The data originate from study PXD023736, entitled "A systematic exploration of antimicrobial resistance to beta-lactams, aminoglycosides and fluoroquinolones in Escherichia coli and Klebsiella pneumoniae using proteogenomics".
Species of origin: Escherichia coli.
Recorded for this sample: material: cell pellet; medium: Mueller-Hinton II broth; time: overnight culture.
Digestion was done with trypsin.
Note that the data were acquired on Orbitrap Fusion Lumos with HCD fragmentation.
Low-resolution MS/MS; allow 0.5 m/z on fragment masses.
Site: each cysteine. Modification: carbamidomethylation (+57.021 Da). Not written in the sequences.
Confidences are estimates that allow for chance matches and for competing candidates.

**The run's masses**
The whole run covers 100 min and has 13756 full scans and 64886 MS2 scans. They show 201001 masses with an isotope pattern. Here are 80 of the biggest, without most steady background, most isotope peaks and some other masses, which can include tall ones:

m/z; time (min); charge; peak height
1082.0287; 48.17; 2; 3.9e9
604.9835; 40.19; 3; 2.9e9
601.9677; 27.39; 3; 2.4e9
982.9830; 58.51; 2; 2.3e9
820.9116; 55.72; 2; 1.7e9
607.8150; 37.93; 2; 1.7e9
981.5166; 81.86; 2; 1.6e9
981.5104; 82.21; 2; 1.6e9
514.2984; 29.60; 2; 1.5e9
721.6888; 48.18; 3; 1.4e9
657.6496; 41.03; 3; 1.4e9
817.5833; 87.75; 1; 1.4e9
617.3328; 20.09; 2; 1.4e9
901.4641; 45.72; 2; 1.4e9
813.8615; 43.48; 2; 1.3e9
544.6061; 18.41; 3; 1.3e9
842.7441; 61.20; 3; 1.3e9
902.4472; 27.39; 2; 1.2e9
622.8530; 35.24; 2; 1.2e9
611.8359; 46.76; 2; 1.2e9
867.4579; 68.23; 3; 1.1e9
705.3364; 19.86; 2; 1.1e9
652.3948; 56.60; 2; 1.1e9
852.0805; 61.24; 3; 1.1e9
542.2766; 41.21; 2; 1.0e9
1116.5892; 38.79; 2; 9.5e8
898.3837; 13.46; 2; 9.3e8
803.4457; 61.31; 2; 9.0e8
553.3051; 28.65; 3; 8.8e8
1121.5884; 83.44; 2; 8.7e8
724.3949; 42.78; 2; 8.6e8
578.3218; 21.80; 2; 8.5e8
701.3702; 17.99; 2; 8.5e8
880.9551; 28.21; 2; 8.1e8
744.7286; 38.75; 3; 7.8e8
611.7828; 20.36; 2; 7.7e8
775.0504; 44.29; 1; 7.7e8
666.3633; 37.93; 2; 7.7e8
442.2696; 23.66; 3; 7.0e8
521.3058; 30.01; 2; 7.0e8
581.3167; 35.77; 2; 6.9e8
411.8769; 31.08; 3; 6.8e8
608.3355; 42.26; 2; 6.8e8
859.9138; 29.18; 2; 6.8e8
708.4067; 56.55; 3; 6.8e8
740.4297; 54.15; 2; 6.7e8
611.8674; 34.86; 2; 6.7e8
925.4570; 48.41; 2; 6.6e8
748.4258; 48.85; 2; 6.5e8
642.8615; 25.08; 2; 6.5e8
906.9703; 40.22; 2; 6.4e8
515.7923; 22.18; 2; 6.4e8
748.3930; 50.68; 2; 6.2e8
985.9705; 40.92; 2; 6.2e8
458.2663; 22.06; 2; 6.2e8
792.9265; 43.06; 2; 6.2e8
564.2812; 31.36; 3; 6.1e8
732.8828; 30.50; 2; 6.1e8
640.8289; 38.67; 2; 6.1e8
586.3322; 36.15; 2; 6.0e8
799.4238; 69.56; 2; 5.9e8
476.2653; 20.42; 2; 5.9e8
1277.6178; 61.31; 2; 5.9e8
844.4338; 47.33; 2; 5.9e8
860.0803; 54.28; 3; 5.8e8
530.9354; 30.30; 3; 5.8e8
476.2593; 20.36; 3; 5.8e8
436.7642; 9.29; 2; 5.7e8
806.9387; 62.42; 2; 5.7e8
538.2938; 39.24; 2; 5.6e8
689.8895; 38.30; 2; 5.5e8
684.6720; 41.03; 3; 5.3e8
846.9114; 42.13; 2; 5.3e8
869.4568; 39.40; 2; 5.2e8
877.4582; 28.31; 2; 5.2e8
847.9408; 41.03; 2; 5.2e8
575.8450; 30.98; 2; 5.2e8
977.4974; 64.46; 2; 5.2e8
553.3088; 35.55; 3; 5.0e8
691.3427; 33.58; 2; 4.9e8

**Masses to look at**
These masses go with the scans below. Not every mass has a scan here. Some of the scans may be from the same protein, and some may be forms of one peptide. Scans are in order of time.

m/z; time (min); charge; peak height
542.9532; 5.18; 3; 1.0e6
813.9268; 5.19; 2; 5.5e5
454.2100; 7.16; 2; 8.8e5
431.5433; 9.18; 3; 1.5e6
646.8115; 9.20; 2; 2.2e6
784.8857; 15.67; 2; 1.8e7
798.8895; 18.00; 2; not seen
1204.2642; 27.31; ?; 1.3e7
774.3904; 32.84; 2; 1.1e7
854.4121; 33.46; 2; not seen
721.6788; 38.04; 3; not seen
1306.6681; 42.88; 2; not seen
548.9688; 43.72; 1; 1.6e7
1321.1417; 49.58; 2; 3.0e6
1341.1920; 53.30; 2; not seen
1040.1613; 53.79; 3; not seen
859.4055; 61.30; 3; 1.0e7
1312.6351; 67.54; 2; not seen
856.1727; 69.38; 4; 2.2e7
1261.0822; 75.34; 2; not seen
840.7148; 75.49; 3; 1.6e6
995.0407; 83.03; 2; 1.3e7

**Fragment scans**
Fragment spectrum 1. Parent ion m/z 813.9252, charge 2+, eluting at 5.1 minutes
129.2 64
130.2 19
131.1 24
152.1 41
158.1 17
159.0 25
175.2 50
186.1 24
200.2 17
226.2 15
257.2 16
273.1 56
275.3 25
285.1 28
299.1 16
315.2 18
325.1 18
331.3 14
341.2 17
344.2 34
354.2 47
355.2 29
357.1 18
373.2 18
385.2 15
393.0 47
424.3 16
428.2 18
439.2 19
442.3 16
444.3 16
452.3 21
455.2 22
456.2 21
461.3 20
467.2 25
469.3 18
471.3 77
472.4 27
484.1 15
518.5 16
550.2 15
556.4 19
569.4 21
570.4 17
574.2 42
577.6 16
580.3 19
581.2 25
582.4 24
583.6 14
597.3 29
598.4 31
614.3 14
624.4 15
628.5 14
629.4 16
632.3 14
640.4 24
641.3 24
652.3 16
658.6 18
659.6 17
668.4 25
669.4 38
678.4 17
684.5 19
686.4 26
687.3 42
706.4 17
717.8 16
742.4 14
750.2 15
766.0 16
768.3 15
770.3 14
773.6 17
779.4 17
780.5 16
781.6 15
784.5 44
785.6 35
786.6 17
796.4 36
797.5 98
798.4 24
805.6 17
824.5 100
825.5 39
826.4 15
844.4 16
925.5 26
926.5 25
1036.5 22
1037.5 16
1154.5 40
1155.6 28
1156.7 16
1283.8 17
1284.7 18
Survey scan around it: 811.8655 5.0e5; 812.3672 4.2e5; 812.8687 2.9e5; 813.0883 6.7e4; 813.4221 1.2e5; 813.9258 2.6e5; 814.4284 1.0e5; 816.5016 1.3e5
Peak assignments: 129.2: y1-H2O; 131.1: a2; 159.0: b2; 273.1: b3; 275.3: y2; 344.2: b4; 455.2: b5-H2O; 471.3: y4; 472.4: y4 M+1; 574.2: b6; 824.5: y7; 825.5: y7 M+1; 925.5: y8; 1154.5: y10; 1155.6: y10 M+1; 1283.8: y11
Candidate: SANAETQTPQQPVKK (prob. 99%)

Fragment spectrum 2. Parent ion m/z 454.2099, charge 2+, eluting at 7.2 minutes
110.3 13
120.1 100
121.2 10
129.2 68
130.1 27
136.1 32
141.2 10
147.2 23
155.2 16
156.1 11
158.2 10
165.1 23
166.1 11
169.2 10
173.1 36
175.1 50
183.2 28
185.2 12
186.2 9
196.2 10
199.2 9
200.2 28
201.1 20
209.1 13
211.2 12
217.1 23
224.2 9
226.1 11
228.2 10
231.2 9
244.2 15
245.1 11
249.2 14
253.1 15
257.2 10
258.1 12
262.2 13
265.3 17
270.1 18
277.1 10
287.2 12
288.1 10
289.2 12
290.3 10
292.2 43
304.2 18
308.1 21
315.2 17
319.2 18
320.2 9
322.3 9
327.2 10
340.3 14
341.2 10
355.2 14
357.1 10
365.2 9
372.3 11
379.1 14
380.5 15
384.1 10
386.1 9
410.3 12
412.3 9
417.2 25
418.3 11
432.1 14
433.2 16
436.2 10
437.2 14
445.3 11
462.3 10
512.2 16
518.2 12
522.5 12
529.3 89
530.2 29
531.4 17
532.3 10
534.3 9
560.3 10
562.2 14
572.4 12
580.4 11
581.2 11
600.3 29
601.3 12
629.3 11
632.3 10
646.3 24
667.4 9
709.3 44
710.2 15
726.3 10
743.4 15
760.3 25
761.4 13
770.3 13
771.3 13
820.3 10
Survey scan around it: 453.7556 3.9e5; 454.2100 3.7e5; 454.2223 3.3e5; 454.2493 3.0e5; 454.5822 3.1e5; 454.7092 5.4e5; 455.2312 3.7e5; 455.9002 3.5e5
Peak assignments: 120.1: a1; 175.1: y1; 244.2: y2-H2O; 262.2: y2; 308.1: b2; 319.2: y3; 379.1: b3; 445.3: precursor-H2O++; 529.3: y5; 530.2: y5 M+1; 600.3: y6; 601.3: y6 M+1; 646.3: b6; 760.3: y7; 761.4: y7 M+1
Candidate: M[Oxidation]CAPLGSR (prob. 99%)

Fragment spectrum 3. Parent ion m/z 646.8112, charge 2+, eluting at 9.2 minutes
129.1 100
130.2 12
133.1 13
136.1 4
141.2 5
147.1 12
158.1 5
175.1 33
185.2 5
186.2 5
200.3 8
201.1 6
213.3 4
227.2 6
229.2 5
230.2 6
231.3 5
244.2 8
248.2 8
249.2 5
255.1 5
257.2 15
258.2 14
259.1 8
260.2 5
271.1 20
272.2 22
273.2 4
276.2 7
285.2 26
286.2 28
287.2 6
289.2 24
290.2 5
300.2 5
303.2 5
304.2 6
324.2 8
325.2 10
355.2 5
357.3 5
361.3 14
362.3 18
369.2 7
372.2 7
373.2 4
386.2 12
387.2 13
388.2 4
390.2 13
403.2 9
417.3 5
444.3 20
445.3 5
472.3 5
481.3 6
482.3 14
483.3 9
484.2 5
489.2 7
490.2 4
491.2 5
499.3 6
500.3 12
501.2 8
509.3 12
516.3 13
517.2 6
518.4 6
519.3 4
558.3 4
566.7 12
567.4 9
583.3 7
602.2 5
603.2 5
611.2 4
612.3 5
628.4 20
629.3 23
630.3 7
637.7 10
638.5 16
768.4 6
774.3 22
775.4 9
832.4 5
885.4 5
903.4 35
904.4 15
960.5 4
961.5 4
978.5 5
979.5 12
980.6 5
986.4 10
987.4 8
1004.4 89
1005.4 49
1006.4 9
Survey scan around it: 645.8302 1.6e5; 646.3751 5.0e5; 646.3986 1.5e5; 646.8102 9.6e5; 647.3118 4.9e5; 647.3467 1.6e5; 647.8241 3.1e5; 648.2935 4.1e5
Peak assignments: 133.1: a1; 158.1: y1-NH3; 175.1: y1; 271.1: b2-H2O; 272.2: b2-NH3; 289.2: b2; 304.2: y2; 362.3: a3; 372.2: b3-H2O; 386.2: y3-NH3; 390.2: b3; 403.2: y3; 491.2: a4; 499.3: y4-NH3; 516.3: y4; 517.2: y4 M+1; 637.7: precursor-H2O++; 774.3: y6; 775.4: y6 M+1; 885.4: y7-H2O; 903.4: y7; 904.4: y7 M+1; 1004.4: y8; 1005.4: y8 M+1
Candidate: CKTEEEIVER (prob. 99%)

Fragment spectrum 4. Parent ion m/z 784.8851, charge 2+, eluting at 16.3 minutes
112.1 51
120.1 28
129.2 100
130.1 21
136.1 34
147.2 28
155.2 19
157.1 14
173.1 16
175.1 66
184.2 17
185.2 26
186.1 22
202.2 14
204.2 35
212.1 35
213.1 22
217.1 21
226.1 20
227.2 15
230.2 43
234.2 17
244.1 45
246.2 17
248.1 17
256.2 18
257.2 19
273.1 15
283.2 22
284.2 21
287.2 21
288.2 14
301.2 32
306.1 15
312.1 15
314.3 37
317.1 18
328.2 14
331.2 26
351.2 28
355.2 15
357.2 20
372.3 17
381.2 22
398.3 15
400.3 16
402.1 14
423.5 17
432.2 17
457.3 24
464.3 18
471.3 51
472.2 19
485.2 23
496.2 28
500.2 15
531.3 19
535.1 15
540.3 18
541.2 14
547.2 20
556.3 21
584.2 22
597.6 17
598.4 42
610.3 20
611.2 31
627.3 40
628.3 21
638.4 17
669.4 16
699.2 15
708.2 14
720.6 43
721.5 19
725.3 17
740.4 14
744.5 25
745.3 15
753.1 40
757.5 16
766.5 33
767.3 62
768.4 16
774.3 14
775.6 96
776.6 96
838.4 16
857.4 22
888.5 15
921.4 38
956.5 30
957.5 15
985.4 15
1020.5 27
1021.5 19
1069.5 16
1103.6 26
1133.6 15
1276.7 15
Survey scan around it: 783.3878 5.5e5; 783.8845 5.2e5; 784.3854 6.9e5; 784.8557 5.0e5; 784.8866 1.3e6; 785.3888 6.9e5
Peak assignments: 129.2: y1-H2O; 147.2: y1; 202.2: a2; 212.1: b2-H2O; 217.1: y2-NH3; 230.2: b2; 234.2: y2; 273.1: a3; 283.2: b3-H2O; 301.2: b3; 355.2: b4-NH3; 372.3: b4; 381.2: y3; 457.3: a5; 485.2: b5; 496.2: y4; 556.3: a6; 584.2: b6; 611.2: y5; 775.6: precursor-H2O++; 838.4: y7; 985.4: y8
Candidate: KTAALVM[Oxidation]NIDDM[Oxidation]SK (prob. 99%)

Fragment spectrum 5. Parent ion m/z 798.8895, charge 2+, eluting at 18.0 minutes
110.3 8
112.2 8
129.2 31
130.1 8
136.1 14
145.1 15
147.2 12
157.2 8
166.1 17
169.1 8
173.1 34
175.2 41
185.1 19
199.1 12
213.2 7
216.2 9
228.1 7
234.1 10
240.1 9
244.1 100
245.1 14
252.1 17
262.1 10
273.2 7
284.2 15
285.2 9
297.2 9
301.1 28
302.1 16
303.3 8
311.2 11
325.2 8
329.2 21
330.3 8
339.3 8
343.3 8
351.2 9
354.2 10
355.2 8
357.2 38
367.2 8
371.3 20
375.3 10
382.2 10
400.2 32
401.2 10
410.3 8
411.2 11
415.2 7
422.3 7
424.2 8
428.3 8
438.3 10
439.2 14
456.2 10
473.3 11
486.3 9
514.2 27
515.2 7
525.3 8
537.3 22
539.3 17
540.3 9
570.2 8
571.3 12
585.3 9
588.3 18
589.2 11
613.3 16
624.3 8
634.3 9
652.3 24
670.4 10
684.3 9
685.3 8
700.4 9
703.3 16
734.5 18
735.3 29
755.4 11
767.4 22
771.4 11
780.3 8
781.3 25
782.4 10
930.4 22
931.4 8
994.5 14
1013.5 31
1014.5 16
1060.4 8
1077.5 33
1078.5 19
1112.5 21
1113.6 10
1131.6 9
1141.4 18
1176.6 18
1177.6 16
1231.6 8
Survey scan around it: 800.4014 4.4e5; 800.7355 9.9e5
Peak assignments: 145.1: a2; 157.2: y1-H2O; 173.1: b2; 175.2: y1; 216.2: a3; 244.1: b3; 303.3: y2; 329.2: a4; 339.3: b4-H2O; 357.2: b4; 428.3: a5; 438.3: b5-H2O; 456.2: b5; 537.3: y4; 571.3: y9++; 585.3: b6-H2O; 634.3: y5-H2O; 652.3: y5; 767.4: y6; 994.5: y8; 1060.4: b10; 1141.4: y9
Candidate: TAALVM[Oxidation]NIDDM[Oxidation]SKR (prob. 99%)

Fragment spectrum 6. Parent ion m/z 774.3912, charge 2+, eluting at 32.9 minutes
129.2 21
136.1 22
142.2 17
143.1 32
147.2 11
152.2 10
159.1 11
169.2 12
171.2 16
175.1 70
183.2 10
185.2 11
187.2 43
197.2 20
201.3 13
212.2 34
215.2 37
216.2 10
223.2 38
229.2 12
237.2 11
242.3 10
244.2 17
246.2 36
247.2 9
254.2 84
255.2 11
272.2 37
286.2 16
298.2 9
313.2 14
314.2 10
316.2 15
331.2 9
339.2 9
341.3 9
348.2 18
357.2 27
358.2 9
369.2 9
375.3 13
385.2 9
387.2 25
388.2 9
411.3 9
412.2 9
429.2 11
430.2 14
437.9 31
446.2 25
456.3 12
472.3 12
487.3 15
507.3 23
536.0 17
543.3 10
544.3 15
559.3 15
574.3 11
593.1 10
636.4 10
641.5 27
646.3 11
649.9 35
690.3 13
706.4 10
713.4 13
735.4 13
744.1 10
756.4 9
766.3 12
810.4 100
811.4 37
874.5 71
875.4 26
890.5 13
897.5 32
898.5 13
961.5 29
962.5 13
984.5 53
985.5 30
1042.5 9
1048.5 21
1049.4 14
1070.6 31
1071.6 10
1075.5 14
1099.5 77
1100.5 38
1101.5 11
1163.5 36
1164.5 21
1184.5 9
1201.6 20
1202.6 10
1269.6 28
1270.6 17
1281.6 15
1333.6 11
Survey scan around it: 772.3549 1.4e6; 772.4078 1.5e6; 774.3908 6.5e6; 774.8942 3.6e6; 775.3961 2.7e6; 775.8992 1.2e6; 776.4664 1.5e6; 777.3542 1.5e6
Peak assignments: 175.1: y1; 187.2: a2; 197.2: b2-H2O; 215.2: b2; 229.2: y2-NH3; 244.2: a3; 246.2: y2; 254.2: b3-H2O; 272.2: b3; 357.2: a4 or y3-H2O; 375.3: y3; 385.2: b4; 437.9: y8++; 446.2: y4; 472.3: a5; 559.3: y5; 706.4: y6; 874.5: y8; 875.4: y8 M+1; 961.5: y9; 962.5: y9 M+1; 1048.5: y10; 1049.4: y10 M+1; 1163.5: y11; 1164.5: y11 M+1; 1333.6: y13
Candidate: ITGIDSSPAM[Oxidation]IAEAR (prob. 99%)

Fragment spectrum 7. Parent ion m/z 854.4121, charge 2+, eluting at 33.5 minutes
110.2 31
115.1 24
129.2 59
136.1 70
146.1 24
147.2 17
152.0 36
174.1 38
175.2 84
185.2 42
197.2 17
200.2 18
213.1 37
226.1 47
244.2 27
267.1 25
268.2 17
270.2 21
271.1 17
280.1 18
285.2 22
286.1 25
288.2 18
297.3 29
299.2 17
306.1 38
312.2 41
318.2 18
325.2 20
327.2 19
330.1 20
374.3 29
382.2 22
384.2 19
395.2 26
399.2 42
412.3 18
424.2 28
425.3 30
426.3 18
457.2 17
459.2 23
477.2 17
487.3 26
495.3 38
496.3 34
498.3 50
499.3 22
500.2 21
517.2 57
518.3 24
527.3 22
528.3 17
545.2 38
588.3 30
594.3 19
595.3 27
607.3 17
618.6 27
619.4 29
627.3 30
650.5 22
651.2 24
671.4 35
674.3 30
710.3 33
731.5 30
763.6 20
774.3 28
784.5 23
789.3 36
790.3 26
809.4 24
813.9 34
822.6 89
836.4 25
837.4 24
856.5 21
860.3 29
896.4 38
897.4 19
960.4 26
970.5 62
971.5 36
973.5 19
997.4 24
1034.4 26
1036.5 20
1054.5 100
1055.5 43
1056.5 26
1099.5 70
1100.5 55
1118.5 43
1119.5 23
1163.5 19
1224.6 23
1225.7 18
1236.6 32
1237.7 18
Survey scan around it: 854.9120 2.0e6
Peak assignments: 110.2: immonium H; 175.2: y1; 280.1: b3; 285.2: y2-H2O; 286.1: y2-NH3; 374.3: y3; 487.3: y4; 527.3: b5-H2O; 545.2: b5; 588.3: y5; 674.3: b6; 763.6: y13++; 789.3: b7; 860.3: b8; 973.5: b9; 1034.4: y9; 1163.5: y10
Candidate: [Gln->pyro-Glu]-QAPQHEDALM[Oxidation]TLAQR (prob. 90%)

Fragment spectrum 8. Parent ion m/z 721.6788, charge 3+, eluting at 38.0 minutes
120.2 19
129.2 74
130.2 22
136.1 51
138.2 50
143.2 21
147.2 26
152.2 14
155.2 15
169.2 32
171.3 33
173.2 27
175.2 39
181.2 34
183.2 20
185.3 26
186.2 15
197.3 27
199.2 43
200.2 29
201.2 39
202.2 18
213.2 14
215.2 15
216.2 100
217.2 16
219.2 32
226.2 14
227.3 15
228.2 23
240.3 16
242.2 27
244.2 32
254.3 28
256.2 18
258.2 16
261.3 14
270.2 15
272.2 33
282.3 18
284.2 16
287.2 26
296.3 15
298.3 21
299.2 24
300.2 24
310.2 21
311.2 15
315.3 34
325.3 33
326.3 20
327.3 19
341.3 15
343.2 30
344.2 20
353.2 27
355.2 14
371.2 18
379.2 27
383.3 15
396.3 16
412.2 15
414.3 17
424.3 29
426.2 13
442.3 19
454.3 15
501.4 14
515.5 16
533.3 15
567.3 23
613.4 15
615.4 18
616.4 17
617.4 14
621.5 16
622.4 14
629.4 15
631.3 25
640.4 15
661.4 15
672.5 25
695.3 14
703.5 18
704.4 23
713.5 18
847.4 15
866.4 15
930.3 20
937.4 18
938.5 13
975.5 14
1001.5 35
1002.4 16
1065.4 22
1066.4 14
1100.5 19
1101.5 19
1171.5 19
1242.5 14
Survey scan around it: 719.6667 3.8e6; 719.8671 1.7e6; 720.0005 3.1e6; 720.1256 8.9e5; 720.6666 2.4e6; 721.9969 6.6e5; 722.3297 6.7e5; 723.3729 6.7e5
Peak assignments: 175.2: y1; 199.2: b2-NH3; 216.2: b2; 270.2: b3-NH3; 287.2: b3; 379.2: y3; 631.3: y5; 640.4: b7-NH3; 704.4: y13++; 847.4: y7; 1065.4: y9; 1066.4: y9 M+1
Candidate: SQAGLTVVTAAVAM[Oxidation]TDHDGM[Oxidation]R (prob. 90%)

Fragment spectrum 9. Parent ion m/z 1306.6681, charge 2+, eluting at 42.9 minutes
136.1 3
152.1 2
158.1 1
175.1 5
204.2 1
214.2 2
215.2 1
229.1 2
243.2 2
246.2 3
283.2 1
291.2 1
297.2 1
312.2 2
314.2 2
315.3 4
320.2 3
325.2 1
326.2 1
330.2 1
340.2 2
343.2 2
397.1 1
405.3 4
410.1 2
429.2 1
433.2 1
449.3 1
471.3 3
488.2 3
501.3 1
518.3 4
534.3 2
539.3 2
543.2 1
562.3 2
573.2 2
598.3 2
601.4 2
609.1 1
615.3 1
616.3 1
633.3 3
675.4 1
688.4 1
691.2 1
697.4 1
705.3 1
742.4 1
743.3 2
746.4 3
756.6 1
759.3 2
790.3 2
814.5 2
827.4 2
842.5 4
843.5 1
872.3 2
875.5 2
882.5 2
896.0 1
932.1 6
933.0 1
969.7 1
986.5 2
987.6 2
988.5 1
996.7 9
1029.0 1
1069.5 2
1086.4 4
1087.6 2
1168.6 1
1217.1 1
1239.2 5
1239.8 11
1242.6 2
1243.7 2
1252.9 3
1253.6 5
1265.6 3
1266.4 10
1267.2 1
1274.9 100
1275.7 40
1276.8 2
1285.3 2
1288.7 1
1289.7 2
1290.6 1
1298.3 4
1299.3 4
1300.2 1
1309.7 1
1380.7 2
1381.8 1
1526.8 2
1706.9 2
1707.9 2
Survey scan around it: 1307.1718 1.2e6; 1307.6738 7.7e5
Peak assignments: 175.1: y1; 214.2: b2; 246.2: y2; 315.3: b3; 343.2: y3-NH3; 410.1: b4-H2O; 471.3: y5-NH3; 488.2: y5; 842.5: b7; 843.5: b7 M+1; 872.3: y9; 996.7: b9; 1380.7: a14
Candidate: VNTIEERPGGAANVAM[Oxidation]NIASLGANAR (prob. 90%)

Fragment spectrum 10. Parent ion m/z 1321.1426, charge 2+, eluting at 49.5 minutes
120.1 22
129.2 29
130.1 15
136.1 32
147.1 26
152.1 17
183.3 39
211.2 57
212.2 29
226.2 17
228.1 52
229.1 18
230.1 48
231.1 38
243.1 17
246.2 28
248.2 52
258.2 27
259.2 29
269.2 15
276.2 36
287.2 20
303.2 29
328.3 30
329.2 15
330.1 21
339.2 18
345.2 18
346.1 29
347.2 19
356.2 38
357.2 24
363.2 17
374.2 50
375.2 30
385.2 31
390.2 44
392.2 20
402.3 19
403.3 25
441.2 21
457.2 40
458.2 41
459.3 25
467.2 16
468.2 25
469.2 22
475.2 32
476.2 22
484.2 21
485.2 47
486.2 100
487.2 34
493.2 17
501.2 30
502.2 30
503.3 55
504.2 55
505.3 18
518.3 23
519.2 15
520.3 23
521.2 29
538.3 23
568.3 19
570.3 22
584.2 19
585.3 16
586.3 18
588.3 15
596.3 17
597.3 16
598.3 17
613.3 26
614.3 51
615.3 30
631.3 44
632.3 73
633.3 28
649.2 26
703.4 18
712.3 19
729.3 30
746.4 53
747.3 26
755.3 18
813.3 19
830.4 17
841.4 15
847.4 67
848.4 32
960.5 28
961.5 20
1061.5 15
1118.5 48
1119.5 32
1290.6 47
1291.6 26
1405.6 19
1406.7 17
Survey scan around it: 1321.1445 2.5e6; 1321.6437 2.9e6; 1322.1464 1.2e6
Peak assignments: 120.1: immonium F; 129.2: y1-H2O; 136.1: immonium Y; 147.1: y1; 228.1: y2-H2O; 246.2: y2; 248.2: a2; 258.2: b2-H2O; 259.2: b2-NH3; 276.2: b2; 303.2: y3; 345.2: b3-H2O; 346.1: b3-NH3; 363.2: b3; 390.2: y4; 392.2: a4; 402.3: b4-H2O; 493.2: a5; 503.3: b5-H2O; 504.2: b5-NH3; 505.3: b5-NH3 M+1; 518.3: y5; 521.2: b5; 631.3: b6-H2O; 632.3: y6 or b6-NH3; 649.2: b6; 703.4: y14++; 729.3: b7-NH3; 746.4: y7 or b7; 830.4: y8-NH3; 841.4: b8-H2O; 847.4: y8; 848.4: y8 M+1; 960.5: y9; 961.5: y9 M+1; 1061.5: y10; 1118.5: y11; 1119.5: y11 M+1; 1290.6: y13; 1291.6: y13 M+1; 1405.6: y14; 1406.7: y14 M+1
Candidate: QFSGTQPLYTLDGDGTLTNNQSGVK (prob. 99%)

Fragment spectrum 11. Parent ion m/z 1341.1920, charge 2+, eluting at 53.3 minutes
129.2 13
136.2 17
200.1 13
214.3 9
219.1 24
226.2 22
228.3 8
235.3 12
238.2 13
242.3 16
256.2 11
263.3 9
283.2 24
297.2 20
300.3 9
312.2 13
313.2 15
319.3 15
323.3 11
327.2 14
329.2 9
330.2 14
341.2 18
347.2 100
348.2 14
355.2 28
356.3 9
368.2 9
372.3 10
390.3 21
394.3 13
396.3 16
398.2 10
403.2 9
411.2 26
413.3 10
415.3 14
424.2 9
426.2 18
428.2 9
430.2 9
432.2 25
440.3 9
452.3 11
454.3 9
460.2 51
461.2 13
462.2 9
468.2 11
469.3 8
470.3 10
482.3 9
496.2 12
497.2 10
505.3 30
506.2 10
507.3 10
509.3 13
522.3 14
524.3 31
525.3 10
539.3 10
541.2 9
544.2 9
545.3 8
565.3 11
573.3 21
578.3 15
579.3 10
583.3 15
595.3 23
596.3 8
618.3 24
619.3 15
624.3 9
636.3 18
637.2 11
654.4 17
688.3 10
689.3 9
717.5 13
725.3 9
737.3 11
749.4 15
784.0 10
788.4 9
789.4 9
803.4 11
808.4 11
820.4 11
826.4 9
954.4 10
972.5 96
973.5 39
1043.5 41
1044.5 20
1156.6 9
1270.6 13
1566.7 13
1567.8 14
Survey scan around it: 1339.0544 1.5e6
Peak assignments: 200.1: y2-H2O; 219.1: b2; 319.3: y3; 329.2: b3-H2O; 330.2: b3-NH3; 347.2: b3; 372.3: y4-H2O; 390.3: y4; 432.2: a4; 460.2: b4; 461.2: b4 M+1; 505.3: y5; 506.2: y5 M+1; 573.3: b5; 618.3: y6; 688.3: b6; 717.5: y7; 784.0: y16++; 788.4: y8; 789.4: b7; 972.5: y10; 973.5: y10 M+1; 1043.5: y11; 1044.5: y11 M+1; 1156.6: y12; 1270.6: y13; 1566.7: y16; 1567.8: y16 M+1
Candidate: M[Oxidation]AQILDTTPQPAQNIAPSAVIDATAK (prob. 99%)

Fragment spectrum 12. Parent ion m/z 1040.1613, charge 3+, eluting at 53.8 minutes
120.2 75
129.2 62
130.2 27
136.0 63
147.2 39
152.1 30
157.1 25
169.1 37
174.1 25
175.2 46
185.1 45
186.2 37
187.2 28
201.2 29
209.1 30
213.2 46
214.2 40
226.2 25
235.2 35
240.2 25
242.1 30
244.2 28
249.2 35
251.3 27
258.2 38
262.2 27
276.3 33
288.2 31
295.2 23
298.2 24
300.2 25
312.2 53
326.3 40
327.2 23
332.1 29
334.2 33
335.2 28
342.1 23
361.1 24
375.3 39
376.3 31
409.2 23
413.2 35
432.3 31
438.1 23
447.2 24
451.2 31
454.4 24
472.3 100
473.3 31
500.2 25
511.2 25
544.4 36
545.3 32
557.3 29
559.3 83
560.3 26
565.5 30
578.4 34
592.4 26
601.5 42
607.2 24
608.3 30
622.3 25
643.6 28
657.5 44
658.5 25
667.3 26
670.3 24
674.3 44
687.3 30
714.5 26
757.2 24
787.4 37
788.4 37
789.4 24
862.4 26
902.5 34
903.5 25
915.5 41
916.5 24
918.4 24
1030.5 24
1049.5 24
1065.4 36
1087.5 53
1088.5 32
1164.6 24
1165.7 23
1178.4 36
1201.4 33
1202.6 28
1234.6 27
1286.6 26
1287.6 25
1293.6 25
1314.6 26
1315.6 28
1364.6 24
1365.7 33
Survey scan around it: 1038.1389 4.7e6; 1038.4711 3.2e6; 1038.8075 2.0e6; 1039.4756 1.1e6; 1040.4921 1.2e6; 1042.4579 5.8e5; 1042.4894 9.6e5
Peak assignments: 120.2: immonium F; 136.0: immonium Y; 147.2: y1; 169.1: b2; 226.2: b3; 276.3: y2; 375.3: y3; 472.3: y4; 473.3: y4 M+1; 544.4: b10++; 559.3: y5; 560.3: y5 M+1; 601.5: b11++; 674.3: b6; 687.3: y6; 787.4: b7; 788.4: y7; 789.4: y7 M+1; 862.4: b15++; 902.5: y8; 903.5: y8 M+1; 915.5: b8; 916.5: b8 M+1; 1049.5: y9; 1087.5: b10; 1088.5: b10 M+1; 1201.4: b11; 1202.6: b11 M+1; 1286.6: a12; 1314.6: b12
Candidate: APGRYELQGDNIFM[Oxidation]NVM[Oxidation]TFNTQSPVEK (prob. 99%)

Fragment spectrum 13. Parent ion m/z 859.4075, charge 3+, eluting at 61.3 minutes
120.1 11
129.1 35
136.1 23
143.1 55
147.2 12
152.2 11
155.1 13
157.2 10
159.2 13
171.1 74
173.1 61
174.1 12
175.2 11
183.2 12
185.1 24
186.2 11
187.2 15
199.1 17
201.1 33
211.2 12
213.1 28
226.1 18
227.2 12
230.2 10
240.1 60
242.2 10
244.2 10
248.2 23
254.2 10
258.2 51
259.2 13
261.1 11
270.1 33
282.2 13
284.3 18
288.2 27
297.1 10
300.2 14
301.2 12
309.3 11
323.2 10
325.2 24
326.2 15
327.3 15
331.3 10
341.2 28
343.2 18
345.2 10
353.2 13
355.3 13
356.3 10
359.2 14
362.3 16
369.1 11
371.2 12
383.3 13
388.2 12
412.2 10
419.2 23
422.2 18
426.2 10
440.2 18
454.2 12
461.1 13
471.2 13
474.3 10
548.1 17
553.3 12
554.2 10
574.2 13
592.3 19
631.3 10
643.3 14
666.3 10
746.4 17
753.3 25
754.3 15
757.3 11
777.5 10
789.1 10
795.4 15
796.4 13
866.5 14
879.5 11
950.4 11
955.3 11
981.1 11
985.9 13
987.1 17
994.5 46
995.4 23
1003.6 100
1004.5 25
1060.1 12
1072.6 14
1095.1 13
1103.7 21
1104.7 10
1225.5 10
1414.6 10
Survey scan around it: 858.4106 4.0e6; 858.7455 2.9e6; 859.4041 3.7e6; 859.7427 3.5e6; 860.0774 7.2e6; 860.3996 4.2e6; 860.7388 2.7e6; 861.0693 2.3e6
Peak assignments: nothing assigned
Candidate: unknown

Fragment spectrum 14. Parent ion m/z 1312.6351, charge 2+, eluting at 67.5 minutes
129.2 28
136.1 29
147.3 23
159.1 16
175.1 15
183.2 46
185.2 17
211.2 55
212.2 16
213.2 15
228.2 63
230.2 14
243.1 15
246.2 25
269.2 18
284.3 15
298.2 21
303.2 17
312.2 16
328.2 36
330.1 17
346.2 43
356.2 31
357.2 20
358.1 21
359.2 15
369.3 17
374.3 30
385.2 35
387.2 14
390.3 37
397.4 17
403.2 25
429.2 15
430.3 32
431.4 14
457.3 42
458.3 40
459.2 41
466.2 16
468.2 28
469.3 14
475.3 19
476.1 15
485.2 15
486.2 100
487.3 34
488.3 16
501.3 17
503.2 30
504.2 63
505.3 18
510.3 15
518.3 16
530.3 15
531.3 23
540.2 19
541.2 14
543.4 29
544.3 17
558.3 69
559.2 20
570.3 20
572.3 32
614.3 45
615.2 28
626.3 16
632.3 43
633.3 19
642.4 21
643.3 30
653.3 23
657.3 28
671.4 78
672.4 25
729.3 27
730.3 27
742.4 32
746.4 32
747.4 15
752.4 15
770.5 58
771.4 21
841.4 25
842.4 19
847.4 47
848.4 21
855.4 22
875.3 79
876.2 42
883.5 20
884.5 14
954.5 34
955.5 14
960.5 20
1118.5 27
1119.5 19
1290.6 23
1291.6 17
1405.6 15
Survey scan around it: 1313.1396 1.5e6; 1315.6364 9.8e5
Relative to scan 10, this peptide measures about 17.01 Da lighter. The peaks in common include that scan's y3, y4, y5, y8, y9, y11, y13 and y14. Moved by the same mass: scan 10's b3 to 346.2, b5 to 504.2.
Peak assignments: 129.2: y1-H2O; 136.1: immonium Y; 228.2: y2-H2O; 246.2: y2; 303.2: y3; 328.2: b3-H2O; 346.2: b3; 385.2: b4-H2O; 390.3: y4; 403.2: b4; 486.2: b5-H2O; 487.3: b5-H2O M+1; 501.3: y5-NH3; 504.2: b5; 505.3: b5 M+1; 518.3: y5; 614.3: b6-H2O; 632.3: y6 or b6; 729.3: b7; 746.4: y7; 747.4: y7 M+1; 842.4: b8; 847.4: y8; 848.4: y8 M+1; 960.5: y9; 1118.5: y11; 1119.5: y11 M+1; 1290.6: y13; 1291.6: y13 M+1; 1405.6: y14
Candidate: [Gln->pyro-Glu]-QFSGTQPLYTLDGDGTLTNNQSGVK (prob. 90%)

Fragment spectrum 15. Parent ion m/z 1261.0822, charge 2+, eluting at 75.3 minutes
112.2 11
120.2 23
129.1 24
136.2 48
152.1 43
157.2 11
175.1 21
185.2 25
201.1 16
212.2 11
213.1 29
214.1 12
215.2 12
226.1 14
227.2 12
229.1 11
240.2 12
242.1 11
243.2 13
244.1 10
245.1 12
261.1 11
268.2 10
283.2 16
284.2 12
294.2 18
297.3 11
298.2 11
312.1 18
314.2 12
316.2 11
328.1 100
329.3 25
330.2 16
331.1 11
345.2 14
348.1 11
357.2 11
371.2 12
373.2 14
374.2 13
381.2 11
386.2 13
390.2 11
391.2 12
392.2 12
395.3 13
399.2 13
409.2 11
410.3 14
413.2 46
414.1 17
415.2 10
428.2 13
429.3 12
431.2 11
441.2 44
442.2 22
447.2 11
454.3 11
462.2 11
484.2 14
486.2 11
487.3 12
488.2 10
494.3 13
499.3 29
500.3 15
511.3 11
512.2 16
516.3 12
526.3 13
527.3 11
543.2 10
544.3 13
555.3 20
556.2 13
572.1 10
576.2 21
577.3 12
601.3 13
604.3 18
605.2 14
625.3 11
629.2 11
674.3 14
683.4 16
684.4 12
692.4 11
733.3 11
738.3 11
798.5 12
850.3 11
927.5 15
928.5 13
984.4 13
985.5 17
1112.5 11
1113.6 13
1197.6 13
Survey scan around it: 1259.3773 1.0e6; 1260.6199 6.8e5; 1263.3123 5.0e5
Peak assignments: 120.2: immonium F; 129.1: y1-H2O; 136.2: immonium Y; 157.2: a2; 185.2: b2; 294.2: y2; 441.2: y3; 484.2: a5; 494.3: b5-H2O; 512.2: b5; 555.3: y4; 625.3: b6; 683.4: y5; 927.5: y7; 984.4: y8; 1112.5: y10
Candidate: AIPDDLYEASAM[Oxidation]DGAGPFQNFFK at M+1 (prob. 80%); or AIPDDLYEASAM[Oxidation]DGAGPFQN[Deamidated]FFK (prob. 5%)

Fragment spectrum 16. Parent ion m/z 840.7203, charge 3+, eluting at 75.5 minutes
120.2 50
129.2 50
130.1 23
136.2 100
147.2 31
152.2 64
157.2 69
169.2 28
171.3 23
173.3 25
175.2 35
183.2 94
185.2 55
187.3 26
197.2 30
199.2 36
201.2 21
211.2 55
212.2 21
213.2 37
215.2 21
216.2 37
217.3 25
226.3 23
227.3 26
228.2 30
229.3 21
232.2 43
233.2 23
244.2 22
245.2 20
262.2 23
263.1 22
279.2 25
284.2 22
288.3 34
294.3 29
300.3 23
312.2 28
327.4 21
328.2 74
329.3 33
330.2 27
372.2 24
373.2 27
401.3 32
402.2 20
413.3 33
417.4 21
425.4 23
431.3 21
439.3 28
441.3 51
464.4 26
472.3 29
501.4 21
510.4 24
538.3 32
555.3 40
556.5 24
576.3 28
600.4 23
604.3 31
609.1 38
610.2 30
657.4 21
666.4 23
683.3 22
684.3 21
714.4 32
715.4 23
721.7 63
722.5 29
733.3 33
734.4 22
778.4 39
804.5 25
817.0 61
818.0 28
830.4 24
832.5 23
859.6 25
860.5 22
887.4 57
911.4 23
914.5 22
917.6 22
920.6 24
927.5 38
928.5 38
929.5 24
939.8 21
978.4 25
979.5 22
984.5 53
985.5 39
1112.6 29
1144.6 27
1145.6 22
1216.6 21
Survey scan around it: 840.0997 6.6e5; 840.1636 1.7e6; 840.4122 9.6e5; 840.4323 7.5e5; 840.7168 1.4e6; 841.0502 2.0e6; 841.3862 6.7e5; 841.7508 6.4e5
Peak assignments: 120.2: immonium F; 129.2: y1-H2O; 136.2: immonium Y; 147.2: y1; 157.2: a2; 185.2: b2; 294.3: y2; 441.3: y3; 464.4: y7++; 555.3: y4; 683.3: y5; 733.3: b14++; 830.4: y6; 917.6: b8; 927.5: y7; 984.5: y8; 985.5: y8 M+1; 1112.6: y10
Candidate: AIPDDLYEASAM[Oxidation]DGAGPFQNFFK (prob. 98%)

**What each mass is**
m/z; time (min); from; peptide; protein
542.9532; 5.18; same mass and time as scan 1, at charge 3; SANAETQTPQQPVKK; emrA
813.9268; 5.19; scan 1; SANAETQTPQQPVKK; emrA
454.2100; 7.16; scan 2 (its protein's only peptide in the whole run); M[Oxidation]CAPLGSR; allR (rests on one peptide)
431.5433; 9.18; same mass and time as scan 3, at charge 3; CKTEEEIVER; hldE
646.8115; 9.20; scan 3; CKTEEEIVER; hldE
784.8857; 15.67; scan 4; KTAALVM[Oxidation]NIDDM[Oxidation]SK; lpxD
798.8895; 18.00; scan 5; TAALVM[Oxidation]NIDDM[Oxidation]SKR; lpxD
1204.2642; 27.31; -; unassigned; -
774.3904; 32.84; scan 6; ITGIDSSPAM[Oxidation]IAEAR; tam
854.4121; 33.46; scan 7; [Gln->pyro-Glu]-QAPQHEDALM[Oxidation]TLAQR; otsB
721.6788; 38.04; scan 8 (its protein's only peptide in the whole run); SQAGLTVVTAAVAM[Oxidation]TDHDGM[Oxidation]R; ygfM (rests on one peptide)
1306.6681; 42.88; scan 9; VNTIEERPGGAANVAM[Oxidation]NIASLGANAR; hldE
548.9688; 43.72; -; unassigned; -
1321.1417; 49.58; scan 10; QFSGTQPLYTLDGDGTLTNNQSGVK; malF
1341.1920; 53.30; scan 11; M[Oxidation]AQILDTTPQPAQNIAPSAVIDATAK; lpxD
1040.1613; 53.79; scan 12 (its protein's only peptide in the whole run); APGRYELQGDNIFM[Oxidation]NVM[Oxidation]TFNTQSPVEK; nanQ (rests on one peptide)
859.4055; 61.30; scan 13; unassigned; -
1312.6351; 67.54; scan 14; [Gln->pyro-Glu]-QFSGTQPLYTLDGDGTLTNNQSGVK; malF
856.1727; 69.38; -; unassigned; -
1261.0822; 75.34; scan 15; AIPDDLYEASAM[Oxidation]DGAGPFQNFFK at M+1 (uncertain); malF
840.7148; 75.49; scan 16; AIPDDLYEASAM[Oxidation]DGAGPFQNFFK; malF
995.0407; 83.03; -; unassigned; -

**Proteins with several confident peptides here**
- Scans 3 and 9: 2 peptides of Bifunctional protein HldE (hldE, Q7AAQ7). These scans cover residues 43-68 and 206-215 of its 477 residues.
- Scans 4, 5 and 11: 3 peptides of UDP-3-O-(3-hydroxymyristoyl)glucosamine N-acyltransferase (lpxD, P65323). These scans cover residues 86-111 and 315-329 of its 341 residues.
- Scans 10, 14, 15 and 16: 2 peptides of Maltose/maltodextrin transport system permease protein MalF (malF, Q7A937). These scans cover residues 203-227 and 394-416 of its 514 residues.